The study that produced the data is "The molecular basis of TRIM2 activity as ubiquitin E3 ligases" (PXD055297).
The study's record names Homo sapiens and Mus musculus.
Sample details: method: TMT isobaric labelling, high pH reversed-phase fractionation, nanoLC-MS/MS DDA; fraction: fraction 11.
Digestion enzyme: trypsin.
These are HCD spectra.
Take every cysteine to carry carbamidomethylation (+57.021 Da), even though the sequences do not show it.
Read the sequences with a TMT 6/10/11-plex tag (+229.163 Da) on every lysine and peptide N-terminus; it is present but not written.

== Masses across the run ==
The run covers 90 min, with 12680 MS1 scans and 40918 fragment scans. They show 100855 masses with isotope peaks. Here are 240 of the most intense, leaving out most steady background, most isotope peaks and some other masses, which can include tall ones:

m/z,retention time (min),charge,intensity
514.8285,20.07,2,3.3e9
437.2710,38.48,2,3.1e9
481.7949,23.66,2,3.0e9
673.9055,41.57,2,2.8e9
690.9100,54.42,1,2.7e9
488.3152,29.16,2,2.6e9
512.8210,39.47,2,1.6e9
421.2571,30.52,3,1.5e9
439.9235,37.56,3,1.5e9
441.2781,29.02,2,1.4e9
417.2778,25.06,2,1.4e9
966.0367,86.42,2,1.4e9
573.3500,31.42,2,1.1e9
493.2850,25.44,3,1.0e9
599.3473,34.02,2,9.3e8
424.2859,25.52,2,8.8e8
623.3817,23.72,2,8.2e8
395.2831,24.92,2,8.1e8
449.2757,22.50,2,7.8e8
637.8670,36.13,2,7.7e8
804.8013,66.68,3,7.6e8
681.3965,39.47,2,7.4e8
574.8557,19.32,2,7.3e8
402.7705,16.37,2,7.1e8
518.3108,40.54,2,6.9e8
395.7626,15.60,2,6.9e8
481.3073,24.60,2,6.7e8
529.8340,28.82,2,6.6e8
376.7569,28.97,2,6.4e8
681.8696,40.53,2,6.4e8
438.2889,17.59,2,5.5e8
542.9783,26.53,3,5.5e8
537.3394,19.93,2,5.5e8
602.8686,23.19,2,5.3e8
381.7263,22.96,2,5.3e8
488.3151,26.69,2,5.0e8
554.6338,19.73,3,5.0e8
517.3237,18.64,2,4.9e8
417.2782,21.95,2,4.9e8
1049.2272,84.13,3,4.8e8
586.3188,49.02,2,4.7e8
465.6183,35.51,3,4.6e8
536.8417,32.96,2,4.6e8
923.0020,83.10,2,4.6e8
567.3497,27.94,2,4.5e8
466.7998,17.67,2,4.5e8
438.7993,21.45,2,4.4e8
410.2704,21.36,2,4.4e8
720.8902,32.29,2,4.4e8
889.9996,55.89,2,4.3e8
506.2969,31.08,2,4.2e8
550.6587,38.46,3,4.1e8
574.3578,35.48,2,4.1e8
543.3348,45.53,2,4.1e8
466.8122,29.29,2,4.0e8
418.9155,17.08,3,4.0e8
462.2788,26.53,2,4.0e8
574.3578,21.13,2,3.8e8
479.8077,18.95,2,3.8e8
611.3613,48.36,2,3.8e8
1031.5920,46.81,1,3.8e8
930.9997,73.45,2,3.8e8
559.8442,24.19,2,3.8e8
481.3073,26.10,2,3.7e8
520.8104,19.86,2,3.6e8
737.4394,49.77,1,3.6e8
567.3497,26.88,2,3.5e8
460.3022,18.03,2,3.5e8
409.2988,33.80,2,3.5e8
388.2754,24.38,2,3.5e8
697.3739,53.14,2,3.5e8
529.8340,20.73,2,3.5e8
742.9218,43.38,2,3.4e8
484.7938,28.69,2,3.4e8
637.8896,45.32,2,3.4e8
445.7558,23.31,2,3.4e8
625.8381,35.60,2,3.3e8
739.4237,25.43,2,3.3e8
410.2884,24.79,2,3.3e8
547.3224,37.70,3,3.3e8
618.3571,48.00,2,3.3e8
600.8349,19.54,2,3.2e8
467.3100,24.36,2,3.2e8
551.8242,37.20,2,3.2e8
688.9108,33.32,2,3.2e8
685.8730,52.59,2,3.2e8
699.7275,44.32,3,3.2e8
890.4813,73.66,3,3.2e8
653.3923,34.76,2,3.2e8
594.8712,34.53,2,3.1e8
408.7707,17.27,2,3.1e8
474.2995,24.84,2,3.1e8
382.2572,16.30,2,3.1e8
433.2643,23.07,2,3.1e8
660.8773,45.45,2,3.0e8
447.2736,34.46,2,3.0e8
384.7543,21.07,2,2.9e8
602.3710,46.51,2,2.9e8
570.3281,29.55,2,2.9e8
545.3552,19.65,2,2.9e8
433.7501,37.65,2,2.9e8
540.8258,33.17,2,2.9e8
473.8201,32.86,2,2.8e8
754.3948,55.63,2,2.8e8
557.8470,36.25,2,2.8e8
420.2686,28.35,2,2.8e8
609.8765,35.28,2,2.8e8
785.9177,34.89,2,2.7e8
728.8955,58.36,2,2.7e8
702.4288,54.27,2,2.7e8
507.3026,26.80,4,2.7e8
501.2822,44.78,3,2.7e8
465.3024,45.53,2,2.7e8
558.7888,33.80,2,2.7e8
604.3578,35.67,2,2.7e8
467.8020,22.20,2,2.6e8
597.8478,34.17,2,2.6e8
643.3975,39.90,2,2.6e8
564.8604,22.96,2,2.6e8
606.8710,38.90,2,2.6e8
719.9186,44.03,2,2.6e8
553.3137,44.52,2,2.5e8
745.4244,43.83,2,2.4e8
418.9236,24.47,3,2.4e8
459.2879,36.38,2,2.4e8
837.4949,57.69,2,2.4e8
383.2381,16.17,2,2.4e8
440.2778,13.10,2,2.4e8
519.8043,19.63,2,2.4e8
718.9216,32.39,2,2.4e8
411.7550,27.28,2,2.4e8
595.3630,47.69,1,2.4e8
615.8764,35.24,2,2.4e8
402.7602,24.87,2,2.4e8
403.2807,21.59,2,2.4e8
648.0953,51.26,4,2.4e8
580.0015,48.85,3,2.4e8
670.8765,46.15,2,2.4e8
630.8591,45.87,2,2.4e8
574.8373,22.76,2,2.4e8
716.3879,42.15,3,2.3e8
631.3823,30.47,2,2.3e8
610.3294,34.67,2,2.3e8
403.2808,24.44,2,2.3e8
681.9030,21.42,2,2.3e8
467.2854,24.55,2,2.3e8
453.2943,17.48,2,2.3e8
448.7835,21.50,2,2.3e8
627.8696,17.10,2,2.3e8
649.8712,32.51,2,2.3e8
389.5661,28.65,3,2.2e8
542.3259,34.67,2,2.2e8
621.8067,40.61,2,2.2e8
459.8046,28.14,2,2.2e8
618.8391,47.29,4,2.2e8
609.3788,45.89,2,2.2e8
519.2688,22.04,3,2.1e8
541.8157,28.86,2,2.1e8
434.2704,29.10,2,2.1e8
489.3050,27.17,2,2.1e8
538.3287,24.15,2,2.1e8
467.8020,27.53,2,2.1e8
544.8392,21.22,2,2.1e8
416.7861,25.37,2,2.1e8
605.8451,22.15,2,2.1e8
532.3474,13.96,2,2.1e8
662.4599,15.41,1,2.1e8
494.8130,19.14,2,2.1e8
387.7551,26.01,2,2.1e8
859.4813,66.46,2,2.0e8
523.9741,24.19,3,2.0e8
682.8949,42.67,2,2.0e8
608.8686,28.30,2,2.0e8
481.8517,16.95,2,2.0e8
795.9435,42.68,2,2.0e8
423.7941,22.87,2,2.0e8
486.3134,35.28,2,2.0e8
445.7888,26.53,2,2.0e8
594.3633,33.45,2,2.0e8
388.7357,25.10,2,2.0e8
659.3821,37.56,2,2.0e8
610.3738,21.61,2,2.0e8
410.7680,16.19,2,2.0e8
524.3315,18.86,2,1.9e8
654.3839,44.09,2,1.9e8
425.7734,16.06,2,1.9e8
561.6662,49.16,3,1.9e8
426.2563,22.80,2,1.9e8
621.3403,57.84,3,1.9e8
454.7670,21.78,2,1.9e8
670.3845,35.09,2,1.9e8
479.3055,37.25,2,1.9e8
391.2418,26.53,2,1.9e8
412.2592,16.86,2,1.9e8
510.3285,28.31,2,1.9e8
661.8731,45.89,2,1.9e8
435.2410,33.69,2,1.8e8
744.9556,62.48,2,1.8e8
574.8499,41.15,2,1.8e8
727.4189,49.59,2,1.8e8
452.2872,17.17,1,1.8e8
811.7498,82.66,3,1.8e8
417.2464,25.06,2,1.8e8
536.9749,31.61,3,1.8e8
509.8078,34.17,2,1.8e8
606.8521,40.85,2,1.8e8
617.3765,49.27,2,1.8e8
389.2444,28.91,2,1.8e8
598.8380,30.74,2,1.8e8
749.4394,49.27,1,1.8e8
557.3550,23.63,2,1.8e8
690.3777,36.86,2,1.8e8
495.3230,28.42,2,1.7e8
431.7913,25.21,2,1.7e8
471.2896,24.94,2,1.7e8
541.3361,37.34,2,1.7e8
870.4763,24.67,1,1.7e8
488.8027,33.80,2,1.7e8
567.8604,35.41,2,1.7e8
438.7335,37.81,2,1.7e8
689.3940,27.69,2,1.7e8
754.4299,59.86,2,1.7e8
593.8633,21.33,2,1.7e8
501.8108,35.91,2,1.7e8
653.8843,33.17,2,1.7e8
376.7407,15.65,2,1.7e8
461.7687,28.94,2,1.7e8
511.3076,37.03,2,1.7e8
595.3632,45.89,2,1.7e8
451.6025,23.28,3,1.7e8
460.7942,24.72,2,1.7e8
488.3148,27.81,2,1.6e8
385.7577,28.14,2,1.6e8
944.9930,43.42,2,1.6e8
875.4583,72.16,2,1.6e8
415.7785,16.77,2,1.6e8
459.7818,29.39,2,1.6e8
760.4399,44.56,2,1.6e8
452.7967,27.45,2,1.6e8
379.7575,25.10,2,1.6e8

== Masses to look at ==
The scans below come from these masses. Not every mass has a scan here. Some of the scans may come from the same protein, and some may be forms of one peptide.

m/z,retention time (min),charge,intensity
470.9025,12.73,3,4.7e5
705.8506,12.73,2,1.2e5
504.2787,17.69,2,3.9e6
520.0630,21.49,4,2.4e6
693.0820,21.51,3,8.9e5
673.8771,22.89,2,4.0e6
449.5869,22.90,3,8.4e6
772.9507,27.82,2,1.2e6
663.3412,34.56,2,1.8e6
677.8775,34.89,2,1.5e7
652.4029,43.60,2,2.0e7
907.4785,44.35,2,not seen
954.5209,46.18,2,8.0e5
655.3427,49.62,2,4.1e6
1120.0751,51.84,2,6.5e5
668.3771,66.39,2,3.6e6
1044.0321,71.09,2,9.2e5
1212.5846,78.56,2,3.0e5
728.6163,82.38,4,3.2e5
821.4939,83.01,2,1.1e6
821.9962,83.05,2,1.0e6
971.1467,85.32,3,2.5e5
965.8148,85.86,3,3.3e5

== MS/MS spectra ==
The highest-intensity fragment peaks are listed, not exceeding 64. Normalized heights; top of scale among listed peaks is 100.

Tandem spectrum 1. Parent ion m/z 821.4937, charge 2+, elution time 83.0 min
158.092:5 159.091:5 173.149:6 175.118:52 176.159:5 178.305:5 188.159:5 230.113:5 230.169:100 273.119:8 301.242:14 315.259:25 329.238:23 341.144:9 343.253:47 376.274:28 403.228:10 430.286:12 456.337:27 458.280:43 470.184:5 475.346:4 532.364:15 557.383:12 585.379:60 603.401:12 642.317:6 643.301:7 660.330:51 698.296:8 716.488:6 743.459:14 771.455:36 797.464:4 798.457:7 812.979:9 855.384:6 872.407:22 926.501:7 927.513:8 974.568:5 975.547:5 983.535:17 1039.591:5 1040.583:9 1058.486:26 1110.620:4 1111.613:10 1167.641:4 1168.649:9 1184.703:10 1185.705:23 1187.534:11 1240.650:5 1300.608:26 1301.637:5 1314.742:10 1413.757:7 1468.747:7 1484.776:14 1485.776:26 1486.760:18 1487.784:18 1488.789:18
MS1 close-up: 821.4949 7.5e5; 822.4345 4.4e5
Fragment annotation: 376.274 is y1+ +K; 475.346 is y2+ +V; 532.364 is y3+ +G; 603.401 is y4+ +A; 716.488 is y5+ +L; 974.568 is y7+ +EE; 1184.703 is y9+ +PL; 329.238 is b1+ +V; 458.280 is b2+ +E; 797.464 is b5+ +PLE; 926.501 is b6+ +E; 1039.591 is b7+ +L; 1110.620 is b8+ +A; 1167.641 is b9+ +G; 301.242 is a1+; 430.286 is a2+; 812.979 is precursor-NH3++; 230.169 is intact tag
Potential peptides:
1. VEPLEELAGVK: 99%
Apparently also in the isolation window: LLEWPDQELDR (2+), giving 175.118 is y1+; 403.228 is y3+; 456.337 is b2+; 585.379 is b3+; 660.330 is y5+; 771.455 is b4+; 872.407 is y7+; 983.535 is b6+; 1058.486 is y8+; 1187.534 is y9+; 1300.608 is y10+; 1468.747 is b10+

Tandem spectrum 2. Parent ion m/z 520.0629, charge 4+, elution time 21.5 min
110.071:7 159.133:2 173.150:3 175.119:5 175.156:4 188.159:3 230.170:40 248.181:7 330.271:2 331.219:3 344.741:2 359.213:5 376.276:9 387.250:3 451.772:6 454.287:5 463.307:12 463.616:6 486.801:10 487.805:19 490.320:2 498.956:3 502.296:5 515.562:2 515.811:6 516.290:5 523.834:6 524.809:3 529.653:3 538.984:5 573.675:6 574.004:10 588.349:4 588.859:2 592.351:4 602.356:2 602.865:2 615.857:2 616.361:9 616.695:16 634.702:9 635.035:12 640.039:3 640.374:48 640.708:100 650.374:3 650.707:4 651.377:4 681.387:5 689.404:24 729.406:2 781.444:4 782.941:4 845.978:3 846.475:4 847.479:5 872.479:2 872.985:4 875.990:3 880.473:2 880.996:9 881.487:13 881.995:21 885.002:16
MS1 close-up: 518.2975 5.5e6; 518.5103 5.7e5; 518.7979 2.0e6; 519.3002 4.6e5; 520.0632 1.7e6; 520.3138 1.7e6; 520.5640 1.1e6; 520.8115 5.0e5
Fragment annotation: 376.276 is y1+ +K; 463.307 is y2+ +S; 592.351 is y3+ +E; 689.404 is y4+ +P; 523.834 is y5++ +K; 588.349 is y6++ +E; 681.387 is y8++ +GE; 573.675 is y9+++ +K; 359.213 is b1+ +E; 387.250 is b3++ +KG; 451.772 is b4++ +E; 516.290 is b5++ +E; 463.616 is b6+++ +K; 538.984 is b8+++ +PE; 331.219 is a1+; 515.562 is precursor-H2O++++; 515.811 is precursor-NH3++++; 230.170 is intact tag; 574.004 is y9+++ 13C
Potential peptides:
1. EKGEEKPESK: 99%

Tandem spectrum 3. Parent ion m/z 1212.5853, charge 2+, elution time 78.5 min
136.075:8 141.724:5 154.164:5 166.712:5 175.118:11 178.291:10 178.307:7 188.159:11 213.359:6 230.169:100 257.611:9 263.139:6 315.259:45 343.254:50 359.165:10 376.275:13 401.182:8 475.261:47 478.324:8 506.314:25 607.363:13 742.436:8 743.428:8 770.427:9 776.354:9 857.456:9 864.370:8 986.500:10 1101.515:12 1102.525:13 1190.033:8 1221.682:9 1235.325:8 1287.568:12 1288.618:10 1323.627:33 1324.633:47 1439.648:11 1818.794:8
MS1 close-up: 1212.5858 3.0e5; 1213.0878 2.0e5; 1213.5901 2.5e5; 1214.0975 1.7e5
Fragment annotation: 175.118 is y1+ +R; 475.261 is y4+ +VNS; 1323.627 is y11+; 343.254 is b1+ +I; 506.314 is b2+ +Y; 607.363 is b3+ +T; 770.427 is b4+ +Y; 857.456 is b5+ +S; 986.500 is b6+ +E; 1101.515 is b7+ +N[+0.9840]; 359.165 is y3-NH3+; 315.259 is a1+; 478.324 is a2+; 263.139 is VY internal; 401.182 is VWD internal; 136.075 is immonium Y; 230.169 is intact tag; 1102.525 is b7+ 13C; 1324.633 is y11+ 13C
Potential peptides:
1. IYTYSEN[+0.9840]GEVYVWDVNSR: 90%

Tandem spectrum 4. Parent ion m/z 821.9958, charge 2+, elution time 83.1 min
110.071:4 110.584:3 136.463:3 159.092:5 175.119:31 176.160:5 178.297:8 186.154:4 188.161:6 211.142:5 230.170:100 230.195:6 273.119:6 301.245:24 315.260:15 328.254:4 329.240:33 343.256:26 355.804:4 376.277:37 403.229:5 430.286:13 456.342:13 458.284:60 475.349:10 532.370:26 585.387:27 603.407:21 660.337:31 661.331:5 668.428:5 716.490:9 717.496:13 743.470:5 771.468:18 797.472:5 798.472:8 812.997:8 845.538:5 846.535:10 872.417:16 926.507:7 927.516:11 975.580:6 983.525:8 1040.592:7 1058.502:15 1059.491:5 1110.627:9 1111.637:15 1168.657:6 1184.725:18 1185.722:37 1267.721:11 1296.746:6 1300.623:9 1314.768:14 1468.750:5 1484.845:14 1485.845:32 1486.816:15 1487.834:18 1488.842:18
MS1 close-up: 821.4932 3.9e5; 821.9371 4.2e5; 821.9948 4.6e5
Fragment annotation: 376.277 is y1+ +K; 475.349 is y2+ +V; 532.370 is y3+ +G; 603.407 is y4+ +A; 716.490 is y5+ +L; 845.538 is y6+ +E; 1184.725 is y9+ +PLE; 329.240 is b1+ +V; 458.284 is b2+ +E; 668.428 is b4+ +PL; 797.472 is b5+ +E; 926.507 is b6+ +E; 1110.627 is b8+ +LA; 1296.746 is y10-NH3+; 301.245 is a1+; 430.286 is a2+; 812.997 is precursor-NH3++; 230.170 is intact tag; 717.496 is y5+ 13C; 798.472 is b5+ 13C; 846.535 is y6+ 13C; 927.516 is b6+ 13C; 1111.637 is b8+ 13C; 1185.722 is y9+ 13C
Potential peptides:
1. VEPLEELAGVK isolated at M+1: 99%

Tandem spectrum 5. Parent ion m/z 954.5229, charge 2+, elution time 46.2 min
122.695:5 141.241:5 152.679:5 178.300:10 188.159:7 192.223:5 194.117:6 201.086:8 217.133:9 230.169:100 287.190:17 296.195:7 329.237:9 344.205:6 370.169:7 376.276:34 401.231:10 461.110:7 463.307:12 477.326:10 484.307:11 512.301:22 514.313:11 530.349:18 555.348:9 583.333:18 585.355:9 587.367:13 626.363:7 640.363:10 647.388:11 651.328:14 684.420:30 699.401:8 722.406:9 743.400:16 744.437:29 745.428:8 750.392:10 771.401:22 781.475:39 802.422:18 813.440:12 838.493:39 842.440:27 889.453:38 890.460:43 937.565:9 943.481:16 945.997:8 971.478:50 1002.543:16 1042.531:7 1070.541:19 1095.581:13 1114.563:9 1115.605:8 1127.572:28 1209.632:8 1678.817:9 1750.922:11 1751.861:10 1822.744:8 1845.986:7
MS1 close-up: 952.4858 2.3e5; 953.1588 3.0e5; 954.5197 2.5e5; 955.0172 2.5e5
Fragment annotation: 376.276 is y1+ +K; 530.349 is y3+ +PG; 587.367 is y4+ +G; 684.420 is y5+ +P; 781.475 is y6+ +P; 838.493 is y7+ +G; 937.565 is y8+ +V; 287.190 is b1+ +G; 512.301 is b3+ +PQ; 583.333 is b4+ +A; 640.363 is b5+ +G; 771.401 is b6+ +M; 842.440 is b7+ +A; 971.478 is b8+ +E; 1070.541 is b9+ +V; 1127.572 is b10+ +G; 802.422 is y15-H2O++; 484.307 is a3+; 743.400 is a6+; 943.481 is a8+; 945.997 is precursor-NH3++; 201.086 is AE internal; 230.169 is intact tag
Potential peptides:
1. GPQAGMAEVGPPGPGK: 99%

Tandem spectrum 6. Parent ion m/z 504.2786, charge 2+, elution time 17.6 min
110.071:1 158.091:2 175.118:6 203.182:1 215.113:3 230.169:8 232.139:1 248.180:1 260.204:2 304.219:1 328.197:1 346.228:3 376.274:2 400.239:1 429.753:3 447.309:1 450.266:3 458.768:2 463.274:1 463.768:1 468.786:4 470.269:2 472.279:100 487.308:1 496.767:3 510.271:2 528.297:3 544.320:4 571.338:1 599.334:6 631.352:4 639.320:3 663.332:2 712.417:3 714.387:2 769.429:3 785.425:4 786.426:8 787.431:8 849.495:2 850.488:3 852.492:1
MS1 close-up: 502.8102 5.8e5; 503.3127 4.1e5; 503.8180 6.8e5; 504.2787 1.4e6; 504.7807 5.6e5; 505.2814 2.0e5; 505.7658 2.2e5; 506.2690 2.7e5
Fragment annotation: 175.118 is y1+ +R; 232.139 is y2+ +G; 544.320 is y5+ +QAL; 631.352 is y6+ +S; 663.332 is b4+; 158.091 is y1-NH3+; 215.113 is y2-NH3+; 328.197 is y3-NH3+; 400.239 is b2-CH4SO+; 528.297 is b3-CH4SO+; 599.334 is b4-CH4SO+; 712.417 is b5-CH4SO+; 472.279 is precursor-CH4SO++; 230.169 is intact tag
Potential peptides:
1. M[+15.9949]SQALGR: 90%

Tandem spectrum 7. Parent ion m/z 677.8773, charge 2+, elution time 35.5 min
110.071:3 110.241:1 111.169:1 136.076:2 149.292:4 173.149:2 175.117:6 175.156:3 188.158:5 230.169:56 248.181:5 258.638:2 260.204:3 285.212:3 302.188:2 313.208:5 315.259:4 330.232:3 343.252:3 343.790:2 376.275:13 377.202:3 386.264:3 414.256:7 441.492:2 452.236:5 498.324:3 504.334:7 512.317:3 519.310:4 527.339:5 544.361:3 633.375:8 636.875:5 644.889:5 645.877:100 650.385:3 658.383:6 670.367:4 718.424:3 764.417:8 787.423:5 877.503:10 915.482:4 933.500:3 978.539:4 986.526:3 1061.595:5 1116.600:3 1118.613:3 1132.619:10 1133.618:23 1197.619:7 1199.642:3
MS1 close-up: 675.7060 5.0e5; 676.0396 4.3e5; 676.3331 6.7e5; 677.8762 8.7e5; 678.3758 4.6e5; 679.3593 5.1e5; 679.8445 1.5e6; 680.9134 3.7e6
Fragment annotation: 376.275 is y1+ +K; 504.334 is y2+ +Q; 633.375 is y3+ +E; 764.417 is y4+ +M; 877.503 is y5+ +I; 978.539 is y6+ +T; 377.202 is b1+ +M[+15.9949]; 414.256 is b2-CH4SO+; 527.339 is b3-CH4SO+; 658.383 is b4-CH4SO+; 787.423 is b5-CH4SO+; 915.482 is b6-CH4SO+; 645.877 is precursor-CH4SO++; 230.169 is intact tag
Potential peptides:
1. M[+15.9949]TIMEQK: 90%

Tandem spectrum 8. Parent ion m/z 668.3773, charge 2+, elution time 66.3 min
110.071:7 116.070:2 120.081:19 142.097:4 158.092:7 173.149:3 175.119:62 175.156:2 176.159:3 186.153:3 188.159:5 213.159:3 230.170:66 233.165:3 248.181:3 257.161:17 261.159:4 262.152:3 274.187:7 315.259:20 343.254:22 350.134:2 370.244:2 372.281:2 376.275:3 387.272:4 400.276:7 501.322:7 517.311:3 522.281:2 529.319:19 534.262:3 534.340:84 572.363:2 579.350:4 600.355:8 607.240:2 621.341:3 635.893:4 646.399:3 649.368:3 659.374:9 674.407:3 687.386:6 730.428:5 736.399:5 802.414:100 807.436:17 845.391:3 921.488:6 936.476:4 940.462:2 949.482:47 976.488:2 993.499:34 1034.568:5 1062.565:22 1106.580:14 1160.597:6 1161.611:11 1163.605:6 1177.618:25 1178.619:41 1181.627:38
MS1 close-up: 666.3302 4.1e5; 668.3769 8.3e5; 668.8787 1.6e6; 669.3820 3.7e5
Fragment annotation: 175.119 is y1+ +R; 274.187 is y2+ +V; 387.272 is y3+ +I; 534.340 is y4+ +F; 649.368 is y5+ +D; 736.399 is y6+ +S; 807.436 is y7+ +A; 936.476 is y8+ +E; 993.499 is y9+ +G; 343.254 is b1+ +L; 400.276 is b2+ +G; 529.319 is b3+ +E; 600.355 is b4+ +A; 687.386 is b5+ +S; 802.414 is b6+ +D; 949.482 is b7+ +F; 1062.565 is b8+ +I; 158.092 is y1-NH3+; 257.161 is y2-NH3+; 370.244 is y3-NH3+; 517.311 is y4-NH3+; 315.259 is a1+; 372.281 is a2+; 501.322 is a3+; 572.363 is a4+; 921.488 is a7+; 1034.568 is a8+; 659.374 is precursor-H2O++; 213.159 is IV internal; 233.165 is FI-CO internal; 261.159 is FI internal; 350.134 is SDF internal; 120.081 is immonium F; 230.170 is intact tag
Potential peptides:
1. LGEASDFIVR: 99%

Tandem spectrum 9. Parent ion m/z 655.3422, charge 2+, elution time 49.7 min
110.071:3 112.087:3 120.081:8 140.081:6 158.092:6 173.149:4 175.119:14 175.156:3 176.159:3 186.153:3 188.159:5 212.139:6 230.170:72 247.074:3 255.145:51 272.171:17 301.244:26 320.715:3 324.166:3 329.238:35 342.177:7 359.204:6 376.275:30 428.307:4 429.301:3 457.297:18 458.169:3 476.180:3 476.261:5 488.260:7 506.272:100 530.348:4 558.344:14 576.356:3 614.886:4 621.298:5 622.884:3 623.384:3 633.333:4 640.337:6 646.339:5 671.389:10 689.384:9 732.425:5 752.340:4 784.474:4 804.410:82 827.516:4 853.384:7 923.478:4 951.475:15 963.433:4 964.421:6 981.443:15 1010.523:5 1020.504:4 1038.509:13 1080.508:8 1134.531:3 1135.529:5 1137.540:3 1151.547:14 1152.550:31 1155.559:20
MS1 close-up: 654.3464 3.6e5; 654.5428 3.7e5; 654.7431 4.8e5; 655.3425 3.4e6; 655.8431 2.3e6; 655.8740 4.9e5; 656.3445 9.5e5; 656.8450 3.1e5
Fragment annotation: 175.119 is y1+ +R; 272.171 is y2+ +P; 359.204 is y3+ +S; 506.272 is y4+ +F; 621.298 is y5+ +D; 752.340 is y6+ +M; 853.384 is y7+ +T; 981.443 is y8+ +Q; 329.238 is b1+ +V; 457.297 is b2+ +Q; 558.344 is b3+ +T; 689.384 is b4+ +M; 804.410 is b5+ +D; 951.475 is b6+ +F; 1038.509 is b7+ +S; 158.092 is y1-NH3+; 255.145 is y2-NH3+; 342.177 is y3-NH3+; 488.260 is y4-H2O+; 963.433 is y8-H2O+; 964.421 is y8-NH3+; 1020.504 is b7-H2O+; 301.244 is a1+; 429.301 is a2+; 530.348 is a3+; 1010.523 is a7+; 646.339 is precursor-H2O++; 247.074 is MD internal; 476.180 is QTMD internal; 112.087 is immonium R-NH3; 120.081 is immonium F; 230.170 is intact tag
Potential peptides:
1. VQTMDFSPR: 99%

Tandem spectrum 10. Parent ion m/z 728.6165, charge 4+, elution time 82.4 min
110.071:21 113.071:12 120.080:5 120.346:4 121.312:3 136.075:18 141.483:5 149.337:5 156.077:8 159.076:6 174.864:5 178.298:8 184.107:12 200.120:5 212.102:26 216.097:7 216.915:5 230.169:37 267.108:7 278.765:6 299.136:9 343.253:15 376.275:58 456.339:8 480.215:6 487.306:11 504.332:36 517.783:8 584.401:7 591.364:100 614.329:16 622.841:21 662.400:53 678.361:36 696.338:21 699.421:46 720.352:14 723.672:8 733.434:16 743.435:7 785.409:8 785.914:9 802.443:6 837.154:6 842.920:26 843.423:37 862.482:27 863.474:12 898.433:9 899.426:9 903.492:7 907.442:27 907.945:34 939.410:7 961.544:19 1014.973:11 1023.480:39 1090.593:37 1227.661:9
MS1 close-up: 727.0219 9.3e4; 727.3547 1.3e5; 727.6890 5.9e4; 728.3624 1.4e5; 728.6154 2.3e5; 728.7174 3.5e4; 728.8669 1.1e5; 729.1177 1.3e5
Fragment annotation: 376.275 is y1+ +K; 504.332 is y2+ +Q; 591.364 is y3+ +S; 662.400 is y4+ +A; 733.434 is y5+ +A; 343.253 is b1+ +I; 456.339 is b2+ +L; 584.401 is b3+ +Q; 699.421 is b4+ +D; 862.482 is b5+ +Y; 961.544 is b6+ +V; 1090.593 is b7+ +E; 1227.661 is b8+ +H; 614.329 is b8++; 678.361 is b9++ +Q; 785.409 is b11++ +VD; 842.920 is b12++ +D; 907.442 is b13++ +E; 487.306 is y2-NH3+; 898.433 is b13-H2O++; 159.076 is SA internal; 216.097 is SQ internal; 267.108 is EH internal; 480.215 is HQVD internal; 110.071 is immonium H; 136.075 is immonium Y; 230.169 is intact tag; 785.914 is b11++ 13C; 843.423 is b12++ 13C; 907.945 is b13++ 13C
Potential peptides:
1. ILQDYVEHQVDDEMM[+15.9949]SAASQK: 50%
2. ILQDYVEHQVDDEM[+15.9949]MSAASQK: 40%
The site of the modification is ambiguous.

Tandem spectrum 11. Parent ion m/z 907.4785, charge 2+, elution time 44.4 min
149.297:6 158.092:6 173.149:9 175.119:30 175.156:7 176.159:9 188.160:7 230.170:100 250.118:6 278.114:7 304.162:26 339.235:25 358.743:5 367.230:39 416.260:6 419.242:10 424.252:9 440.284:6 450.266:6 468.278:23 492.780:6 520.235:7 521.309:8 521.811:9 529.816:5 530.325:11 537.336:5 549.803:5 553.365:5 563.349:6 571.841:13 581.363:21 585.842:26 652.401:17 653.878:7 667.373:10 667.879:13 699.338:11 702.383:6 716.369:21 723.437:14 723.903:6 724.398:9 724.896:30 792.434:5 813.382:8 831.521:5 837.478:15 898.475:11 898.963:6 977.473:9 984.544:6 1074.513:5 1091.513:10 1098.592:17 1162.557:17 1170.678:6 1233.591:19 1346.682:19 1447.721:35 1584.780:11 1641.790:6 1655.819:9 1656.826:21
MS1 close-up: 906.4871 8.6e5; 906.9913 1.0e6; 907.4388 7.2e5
Fragment annotation: 175.119 is y1+ +R; 304.162 is y2+ +E; 520.235 is y4+ +SE; 716.369 is y6+ +PV; 977.473 is y8+ +FN; 1091.513 is y9+ +N; 1162.557 is y10+ +A; 1233.591 is y11+ +A; 1346.682 is y12+ +L; 1447.721 is y13+ +T; 367.230 is b1+ +H; 468.278 is b2+ +T; 581.363 is b3+ +L; 652.401 is b4+ +A; 723.437 is b5+ +A; 837.478 is b6+ +N; 984.544 is b7+ +F; 492.780 is b7++; 1098.592 is b8+ +N; 549.803 is b8++; 158.092 is y1-NH3+; 699.338 is y6-NH3+; 813.382 is y7-NH3+; 450.266 is b2-H2O+; 563.349 is b3-H2O+; 339.235 is a1+; 440.284 is a2+; 553.365 is a3+; 898.475 is precursor-H2O++; 898.963 is precursor-NH3++; 230.170 is intact tag
Potential peptides:
1. HTLAANFNPVSEER: 90%

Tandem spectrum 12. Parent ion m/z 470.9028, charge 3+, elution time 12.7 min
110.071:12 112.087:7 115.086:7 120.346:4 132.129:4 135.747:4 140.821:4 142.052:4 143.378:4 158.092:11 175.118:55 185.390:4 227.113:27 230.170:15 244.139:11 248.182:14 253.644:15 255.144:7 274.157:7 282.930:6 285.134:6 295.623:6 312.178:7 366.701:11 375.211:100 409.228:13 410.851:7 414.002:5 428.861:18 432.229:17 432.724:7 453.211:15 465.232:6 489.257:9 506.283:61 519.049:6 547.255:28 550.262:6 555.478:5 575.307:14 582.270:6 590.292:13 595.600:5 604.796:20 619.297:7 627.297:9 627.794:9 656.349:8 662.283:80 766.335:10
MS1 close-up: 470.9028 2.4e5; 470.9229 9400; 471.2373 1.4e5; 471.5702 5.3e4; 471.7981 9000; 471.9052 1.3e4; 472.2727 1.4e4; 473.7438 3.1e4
Fragment annotation: 175.118 is y1+ +R; 312.178 is y2+ +H; 409.228 is y3+ +P; 506.283 is y4+ +P; 253.644 is y4++; 375.211 is y6++ +SR; 432.724 is y7++ +D; 432.229 is b2+ +SD; 547.255 is b3+ +D; 662.283 is b4+ +D; 453.211 is b6++ +SR; 550.262 is b8++ +PP; 158.092 is y1-NH3+; 489.257 is y4-NH3+; 366.701 is y6-NH3++; 244.139 is SR internal; 110.071 is immonium H; 112.087 is immonium R-NH3; 230.170 is intact tag
Potential peptides:
1. SDDDSRPPHR: 99%

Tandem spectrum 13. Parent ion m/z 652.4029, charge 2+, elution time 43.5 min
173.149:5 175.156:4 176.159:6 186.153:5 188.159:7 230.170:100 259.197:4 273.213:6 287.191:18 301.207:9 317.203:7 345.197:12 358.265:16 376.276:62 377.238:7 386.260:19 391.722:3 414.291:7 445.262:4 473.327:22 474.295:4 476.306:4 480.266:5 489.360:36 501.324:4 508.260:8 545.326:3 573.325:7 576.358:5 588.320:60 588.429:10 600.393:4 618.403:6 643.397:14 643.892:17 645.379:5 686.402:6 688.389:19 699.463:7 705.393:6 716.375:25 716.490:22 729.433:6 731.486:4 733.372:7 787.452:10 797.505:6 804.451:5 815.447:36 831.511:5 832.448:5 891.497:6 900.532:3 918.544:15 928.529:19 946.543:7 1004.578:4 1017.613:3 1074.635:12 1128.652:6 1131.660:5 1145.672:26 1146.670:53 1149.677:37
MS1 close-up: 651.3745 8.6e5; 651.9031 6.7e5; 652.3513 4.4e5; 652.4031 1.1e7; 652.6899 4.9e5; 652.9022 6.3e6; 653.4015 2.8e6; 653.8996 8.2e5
Fragment annotation: 376.276 is y1+ +K; 489.360 is y2+ +L; 588.429 is y3+ +V; 716.490 is y4+ +Q; 831.511 is y5+ +D; 918.544 is y6+ +S; 1017.613 is y7+ +V; 287.191 is b1+ +G; 386.260 is b2+ +V; 588.320 is b4+ +SD; 716.375 is b5+ +Q; 815.447 is b6+ +V; 928.529 is b7+ +L; 699.463 is y4-NH3+; 900.532 is y6-H2O+; 259.197 is a1+; 358.265 is a2+; 787.452 is a6+; 643.397 is precursor-H2O++; 643.892 is precursor-NH3++; 230.170 is intact tag
Potential peptides:
1. GVSDQVLK: 99%

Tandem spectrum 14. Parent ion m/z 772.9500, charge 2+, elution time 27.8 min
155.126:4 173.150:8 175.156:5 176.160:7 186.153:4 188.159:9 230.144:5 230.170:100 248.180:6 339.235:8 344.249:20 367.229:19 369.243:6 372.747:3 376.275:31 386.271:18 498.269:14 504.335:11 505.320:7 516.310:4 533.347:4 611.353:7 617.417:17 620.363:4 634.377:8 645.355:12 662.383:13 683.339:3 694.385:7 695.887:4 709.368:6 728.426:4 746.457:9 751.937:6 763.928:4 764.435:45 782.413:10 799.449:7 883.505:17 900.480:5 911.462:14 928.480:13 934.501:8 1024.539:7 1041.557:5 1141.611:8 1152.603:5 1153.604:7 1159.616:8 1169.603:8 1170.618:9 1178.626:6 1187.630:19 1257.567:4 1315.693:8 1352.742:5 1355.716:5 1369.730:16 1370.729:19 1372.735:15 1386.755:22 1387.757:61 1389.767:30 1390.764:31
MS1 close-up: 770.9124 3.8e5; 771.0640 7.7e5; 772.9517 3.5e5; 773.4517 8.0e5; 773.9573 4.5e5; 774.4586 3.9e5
Fragment annotation: 376.275 is y1+ +K; 504.335 is y2+ +Q; 617.417 is y3+ +L; 746.457 is y4+ +E; 883.505 is y5+ +H; 1159.616 is y7+ +FE; 386.271 is b1+ +R; 533.347 is b2+ +F; 662.383 is b3+ +E; 799.449 is b4+ +H; 928.480 is b5+ +E; 1041.557 is b6+ +L; 498.269 is y6-NH3++; 1141.611 is y7-H2O+; 516.310 is b2-NH3+; 645.355 is b3-NH3+; 782.413 is b4-NH3+; 911.462 is b5-NH3+; 1024.539 is b6-NH3+; 1152.603 is b7-NH3+; 634.377 is a3+; 764.435 is precursor-NH3++; 230.170 is intact tag; 1153.604 is b7-NH3+ 13C
Potential peptides:
1. RFEHELQK: 99%

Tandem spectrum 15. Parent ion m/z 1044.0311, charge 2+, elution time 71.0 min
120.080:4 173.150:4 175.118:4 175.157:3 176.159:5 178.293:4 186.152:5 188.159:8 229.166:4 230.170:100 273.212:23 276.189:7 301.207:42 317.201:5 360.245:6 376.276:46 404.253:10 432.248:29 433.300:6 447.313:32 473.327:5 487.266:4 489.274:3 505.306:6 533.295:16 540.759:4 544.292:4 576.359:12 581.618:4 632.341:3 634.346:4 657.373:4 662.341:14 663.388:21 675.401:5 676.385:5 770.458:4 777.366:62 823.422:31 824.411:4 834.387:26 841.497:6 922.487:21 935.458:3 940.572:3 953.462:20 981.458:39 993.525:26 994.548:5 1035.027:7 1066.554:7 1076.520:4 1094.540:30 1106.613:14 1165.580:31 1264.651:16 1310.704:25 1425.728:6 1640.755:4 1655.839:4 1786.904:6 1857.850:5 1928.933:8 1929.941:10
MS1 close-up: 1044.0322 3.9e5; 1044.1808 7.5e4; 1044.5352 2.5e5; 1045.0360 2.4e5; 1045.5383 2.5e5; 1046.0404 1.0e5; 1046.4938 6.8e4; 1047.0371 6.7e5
Fragment annotation: 376.276 is y1+ +K; 447.313 is y2+ +A; 576.359 is y3+ +E; 663.388 is y4+ +S; 823.422 is y5+ +C; 922.487 is y6+ +V; 993.525 is y7+ +A; 1106.613 is y8+ +L; 1310.704 is y10+ +GF; 1425.728 is y11+ +D; 301.207 is b1+ +A; 432.248 is b2+ +M; 533.295 is b3+ +T; 662.341 is b4+ +E; 777.366 is b5+ +D; 834.387 is b6+ +G; 981.458 is b7+ +F; 1094.540 is b8+ +L; 1165.580 is b9+ +A; 1264.651 is b10+ +V; 1640.755 is b13+ +CSE; 1076.520 is b8-H2O+; 273.212 is a1+; 404.253 is a2+; 505.306 is a3+; 634.346 is a4+; 953.462 is a7+; 1035.027 is precursor-H2O++; 120.080 is immonium F; 230.170 is intact tag
Potential peptides:
1. AMTEDGFLAVCSEAK: 99%

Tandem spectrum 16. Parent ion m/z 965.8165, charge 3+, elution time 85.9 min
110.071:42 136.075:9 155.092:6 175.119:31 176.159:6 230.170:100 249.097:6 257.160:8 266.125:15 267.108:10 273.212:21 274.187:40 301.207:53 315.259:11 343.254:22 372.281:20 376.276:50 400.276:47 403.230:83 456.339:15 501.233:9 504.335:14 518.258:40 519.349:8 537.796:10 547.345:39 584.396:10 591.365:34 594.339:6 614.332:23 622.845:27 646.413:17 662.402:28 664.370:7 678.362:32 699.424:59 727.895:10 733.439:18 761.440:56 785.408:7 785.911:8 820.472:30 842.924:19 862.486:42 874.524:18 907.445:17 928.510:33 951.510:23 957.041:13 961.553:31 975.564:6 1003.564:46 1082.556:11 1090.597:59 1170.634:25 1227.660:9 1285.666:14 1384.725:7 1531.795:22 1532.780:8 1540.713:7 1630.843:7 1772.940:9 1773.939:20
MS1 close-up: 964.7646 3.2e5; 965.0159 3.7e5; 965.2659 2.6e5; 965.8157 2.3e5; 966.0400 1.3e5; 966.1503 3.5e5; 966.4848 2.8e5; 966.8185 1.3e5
Fragment annotation: 376.276 is y1+ +K; 504.335 is y2+ +Q; 591.365 is y3+ +S; 662.402 is y4+ +A; 733.439 is y5+ +A; 820.472 is y6+ +S; 951.510 is y7+ +M; 1082.556 is y8+ +M; 1540.713 is y12+; 343.254 is b1+ +I; 456.339 is b2+ +L; 584.396 is b3+ +Q; 699.424 is b4+ +D; 862.486 is b5+ +Y; 961.553 is b6+ +V; 1090.597 is b7+ +E; 1227.660 is b8+ +H; 614.332 is b8++; 678.362 is b9++ +Q; 727.895 is b10++ +V; 785.408 is b11++ +D; 842.924 is b12++ +D; 907.445 is b13++ +E; 315.259 is a1+; 249.097 is EH-H2O internal; 266.125 is HQ internal; 267.108 is EH internal; 110.071 is immonium H; 136.075 is immonium Y; 230.170 is intact tag; 785.911 is b11++ 13C
Potential peptides:
1. ILQDYVEHQVDDEMMSAASQK: 99%
Apparently also in the isolation window: AVFVDLEPTVIDEVR (2+), giving 175.119 is y1+; 274.187 is y2+; 400.276 is b2+; 403.230 is y3+; 518.258 is y4+; 547.345 is b3+; 646.413 is b4+; 761.440 is b5+; 874.524 is b6+; 928.510 is y8+; 1003.564 is b7+; 1170.634 is y10+; 1285.666 is y11+; 1384.725 is y12+; 1531.795 is y13+

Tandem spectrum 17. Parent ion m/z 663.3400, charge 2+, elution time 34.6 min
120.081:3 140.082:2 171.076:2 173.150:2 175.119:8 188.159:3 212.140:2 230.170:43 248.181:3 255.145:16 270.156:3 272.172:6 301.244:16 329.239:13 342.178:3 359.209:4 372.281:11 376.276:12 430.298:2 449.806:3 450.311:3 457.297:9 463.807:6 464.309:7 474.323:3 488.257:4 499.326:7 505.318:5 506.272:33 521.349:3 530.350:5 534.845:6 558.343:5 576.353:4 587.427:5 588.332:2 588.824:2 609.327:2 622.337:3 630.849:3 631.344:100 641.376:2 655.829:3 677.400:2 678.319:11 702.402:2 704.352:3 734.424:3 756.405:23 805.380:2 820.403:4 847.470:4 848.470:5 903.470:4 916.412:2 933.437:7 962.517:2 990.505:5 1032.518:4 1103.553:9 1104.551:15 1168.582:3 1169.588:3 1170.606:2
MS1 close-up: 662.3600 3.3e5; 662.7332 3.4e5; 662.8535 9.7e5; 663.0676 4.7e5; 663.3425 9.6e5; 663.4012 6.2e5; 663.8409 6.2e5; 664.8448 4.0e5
Against scan 9, the neutral mass is about 16.00 Da heavier. Recurring here: scan 9's b1+, b2+, b3+, y1+, y2+ and y4+. Shifted by that mass: that scan's b5+ to 820.403.
Fragment annotation: 175.119 is y1+ +R; 272.172 is y2+ +P; 506.272 is y4+ +FS; 329.239 is b1+ +V; 457.297 is b2+ +Q; 558.343 is b3+ +T; 820.403 is b5+ +M[+15.9949]D; 255.145 is y2-NH3+; 342.178 is y3-NH3+; 488.257 is y4-H2O+; 805.380 is y7-CH4SO+; 933.437 is y8-CH4SO+; 756.405 is b5-CH4SO+; 990.505 is b7-CH4SO+; 301.244 is a1+; 530.350 is a3+; 631.344 is precursor-CH4SO++; 120.081 is immonium F; 230.170 is intact tag
Potential peptides:
1. VQTM[+15.9949]DFSPR: 99%

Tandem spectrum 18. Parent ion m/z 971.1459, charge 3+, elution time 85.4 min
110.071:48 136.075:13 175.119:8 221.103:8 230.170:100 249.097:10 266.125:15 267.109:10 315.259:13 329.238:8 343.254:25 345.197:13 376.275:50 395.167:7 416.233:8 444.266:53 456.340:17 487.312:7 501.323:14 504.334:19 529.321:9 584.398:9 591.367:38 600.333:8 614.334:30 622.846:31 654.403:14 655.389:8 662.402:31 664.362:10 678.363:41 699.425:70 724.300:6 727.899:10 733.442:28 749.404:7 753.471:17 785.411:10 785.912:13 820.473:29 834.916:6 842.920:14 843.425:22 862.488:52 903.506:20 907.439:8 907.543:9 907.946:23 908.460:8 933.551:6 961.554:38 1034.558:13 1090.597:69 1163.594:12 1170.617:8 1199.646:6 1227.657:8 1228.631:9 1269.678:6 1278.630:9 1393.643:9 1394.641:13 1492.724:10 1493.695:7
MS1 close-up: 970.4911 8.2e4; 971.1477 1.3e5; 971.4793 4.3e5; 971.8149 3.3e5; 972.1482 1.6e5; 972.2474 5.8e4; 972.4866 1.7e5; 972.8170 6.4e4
Relative to scan 16, this peptide measures about 15.99 Da heavier. The peaks in common include scan 16's b12++, b13++, y1+, y2+, y3+, y4+, y5+ and y6+.
Fragment annotation: 376.275 is y1+ +K; 504.334 is y2+ +Q; 591.367 is y3+ +S; 662.402 is y4+ +A; 733.442 is y5+ +A; 820.473 is y6+ +S; 343.254 is b1+ +I; 456.340 is b2+ +L; 584.398 is b3+ +Q; 699.425 is b4+ +D; 862.488 is b5+ +Y; 961.554 is b6+ +V; 1090.597 is b7+ +E; 1227.657 is b8+ +H; 614.334 is b8++; 678.363 is b9++ +Q; 727.899 is b10++ +V; 785.411 is b11++ +D; 842.920 is b12++ +D; 907.439 is b13++ +E; 487.312 is y2-NH3+; 903.506 is y7-CH4SO+; 1034.558 is y8-CH4SO+; 1163.594 is y9-CH4SO+; 1393.643 is y11-CH4SO+; 1492.724 is y12-CH4SO+; 315.259 is a1+; 249.097 is EH-H2O internal; 266.125 is HQ internal; 267.109 is EH internal; 395.167 is EHQ internal; 110.071 is immonium H; 136.075 is immonium Y; 230.170 is intact tag; 785.912 is b11++ 13C; 843.425 is b12++ 13C; 1394.641 is y11-CH4SO+ 13C
Potential peptides:
1. ILQDYVEHQVDDEMM[+15.9949]SAASQK: 50%
2. ILQDYVEHQVDDEM[+15.9949]MSAASQK: 45%
The site of the modification is ambiguous.

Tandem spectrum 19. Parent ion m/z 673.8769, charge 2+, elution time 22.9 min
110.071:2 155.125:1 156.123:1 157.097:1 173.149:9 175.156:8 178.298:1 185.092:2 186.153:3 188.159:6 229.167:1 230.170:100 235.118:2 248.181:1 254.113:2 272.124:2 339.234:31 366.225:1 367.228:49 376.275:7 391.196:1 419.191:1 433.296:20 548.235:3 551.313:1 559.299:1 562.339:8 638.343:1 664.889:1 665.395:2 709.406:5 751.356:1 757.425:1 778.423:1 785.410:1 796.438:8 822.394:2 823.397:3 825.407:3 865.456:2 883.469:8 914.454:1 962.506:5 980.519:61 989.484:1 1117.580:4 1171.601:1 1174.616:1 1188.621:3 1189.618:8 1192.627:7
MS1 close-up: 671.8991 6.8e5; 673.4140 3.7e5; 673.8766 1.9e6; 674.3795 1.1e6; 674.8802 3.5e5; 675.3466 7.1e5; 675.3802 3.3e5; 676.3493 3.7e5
Fragment annotation: 376.275 is y1+ +K; 433.296 is y2+ +G; 562.339 is y3+ +E; 709.406 is y4+ +F; 796.438 is y5+ +S; 883.469 is y6+ +S; 980.519 is y7+ +P; 367.228 is b1+ +H; 551.313 is b3+ +PS; 638.343 is b4+ +S; 785.410 is b5+ +F; 914.454 is b6+ +E; 778.423 is y5-H2O+; 865.456 is y6-H2O+; 962.506 is y7-H2O+; 339.234 is a1+; 157.097 is PS-CO internal; 185.092 is PS internal; 254.113 is PSS-H2O internal; 272.124 is PSS internal; 419.191 is PSSF internal; 548.235 is PSSFE internal; 110.071 is immonium H; 230.170 is intact tag
Potential peptides:
1. HPSSFEGK: 99%

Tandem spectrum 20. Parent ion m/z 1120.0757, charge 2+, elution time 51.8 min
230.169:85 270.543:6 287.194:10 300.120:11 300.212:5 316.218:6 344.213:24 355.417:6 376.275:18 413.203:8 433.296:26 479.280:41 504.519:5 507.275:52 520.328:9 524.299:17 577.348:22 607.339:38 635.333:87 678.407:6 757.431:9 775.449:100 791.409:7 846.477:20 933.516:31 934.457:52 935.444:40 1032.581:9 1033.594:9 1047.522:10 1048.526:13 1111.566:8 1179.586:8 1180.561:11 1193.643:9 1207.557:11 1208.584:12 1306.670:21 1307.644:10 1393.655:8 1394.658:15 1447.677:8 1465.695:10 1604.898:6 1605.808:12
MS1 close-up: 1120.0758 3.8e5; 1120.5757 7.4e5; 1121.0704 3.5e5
Fragment annotation: 376.275 is y1+ +K; 433.296 is y2+ +G; 520.328 is y3+ +S; 577.348 is y4+ +G; 775.449 is y6+ +PT; 846.477 is y7+ +A; 933.516 is y8+ +S; 1032.581 is y9+ +V; 287.194 is b1+ +G; 344.213 is b2+ +G; 507.275 is b3+ +Y; 635.333 is b4+ +Q; 934.457 is b7+ +PSD; 1047.522 is b8+ +L; 1207.557 is b9+ +C; 1393.655 is b11+ +VS; 757.431 is y6-H2O+; 1447.677 is b12-NH3+; 316.218 is a2+; 479.280 is a3+; 607.339 is a4+; 1111.566 is precursor-NH3++; 300.120 is PSD internal; 413.203 is PSDL internal; 230.169 is intact tag; 1048.526 is b8+ 13C
Potential peptides:
1. GGYQPSDLCVSAPTGSGK: 99%

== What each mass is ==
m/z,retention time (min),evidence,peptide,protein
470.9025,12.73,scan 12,SDDDSRPPHR,Mtcl3
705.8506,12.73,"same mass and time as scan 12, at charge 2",SDDDSRPPHR,Mtcl3
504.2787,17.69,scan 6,M[+15.9949]SQALGR,Abcd3
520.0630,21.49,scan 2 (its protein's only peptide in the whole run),EKGEEKPESK,Casc3 (rests on one peptide)
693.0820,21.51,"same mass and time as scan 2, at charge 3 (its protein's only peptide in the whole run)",EKGEEKPESK,Casc3 (rests on one peptide)
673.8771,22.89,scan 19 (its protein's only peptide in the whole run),HPSSFEGK,Sc5d (rests on one peptide)
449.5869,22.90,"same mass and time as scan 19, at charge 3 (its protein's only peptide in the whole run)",HPSSFEGK,Sc5d (rests on one peptide)
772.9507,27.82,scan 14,RFEHELQK,Mtcl3
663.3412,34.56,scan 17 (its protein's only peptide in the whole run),VQTM[+15.9949]DFSPR,Utp18 (rests on one peptide)
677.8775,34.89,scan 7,M[+15.9949]TIMEQK,Abcd3
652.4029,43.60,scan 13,GVSDQVLK,a variant or close relative of Abcd3
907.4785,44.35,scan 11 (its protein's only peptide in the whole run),HTLAANFNPVSEER,M6pr (rests on one peptide)
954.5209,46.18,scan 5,GPQAGMAEVGPPGPGK,Zfp646
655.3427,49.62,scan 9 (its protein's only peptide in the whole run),VQTMDFSPR,Utp18 (rests on one peptide)
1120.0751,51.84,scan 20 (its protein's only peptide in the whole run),GGYQPSDLCVSAPTGSGK,Ddx51 (rests on one peptide)
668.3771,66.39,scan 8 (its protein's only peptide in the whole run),LGEASDFIVR,Reck (rests on one peptide)
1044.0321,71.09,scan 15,AMTEDGFLAVCSEAK,Asns
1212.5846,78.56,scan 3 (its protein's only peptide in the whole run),IYTYSEN[+0.9840]GEVYVWDVNSR,Utp18 (rests on one peptide)
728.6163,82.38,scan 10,ILQDYVEHQVDDEMM[+15.9949]SAASQK (site uncertain),Asns
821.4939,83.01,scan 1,VEPLEELAGVK,Zfp646
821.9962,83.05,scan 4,VEPLEELAGVK isolated at M+1,Zfp646
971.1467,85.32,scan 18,ILQDYVEHQVDDEMM[+15.9949]SAASQK (site uncertain),Asns
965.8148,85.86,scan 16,ILQDYVEHQVDDEMMSAASQK,Asns

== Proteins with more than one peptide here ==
- Scans 1, 4 and 5: 2 peptides of Zinc finger protein 646 (Zfp646, Q6NV66). These scans cover residues 1128-1138 and 1588-1603 of its 1788 residues.
- Scans 3, 9 and 17: 2 peptides of U3 small nucleolar RNA-associated protein 18 homolog (Utp18, Q5SSI6). These scans cover residues 393-410 and 520-528 of its 552 residues.
- Scans 6, 7 and 13: 3 peptides of ATP-binding cassette sub-family D member 3 (Abcd3, P55096) or of its close relatives.
- Scans 10, 15, 16 and 18: 2 peptides of Asparagine synthetase [glutamine-hydrolyzing] (Asns, Q61024). These scans cover residues 148-162 and 484-504 of its 561 residues.
- Scans 12 and 14: 2 peptides of Microtubule cross-linking factor 3 (Mtcl3, Q6NZL0). These scans cover residues 550-557 and 760-769 of its 945 residues.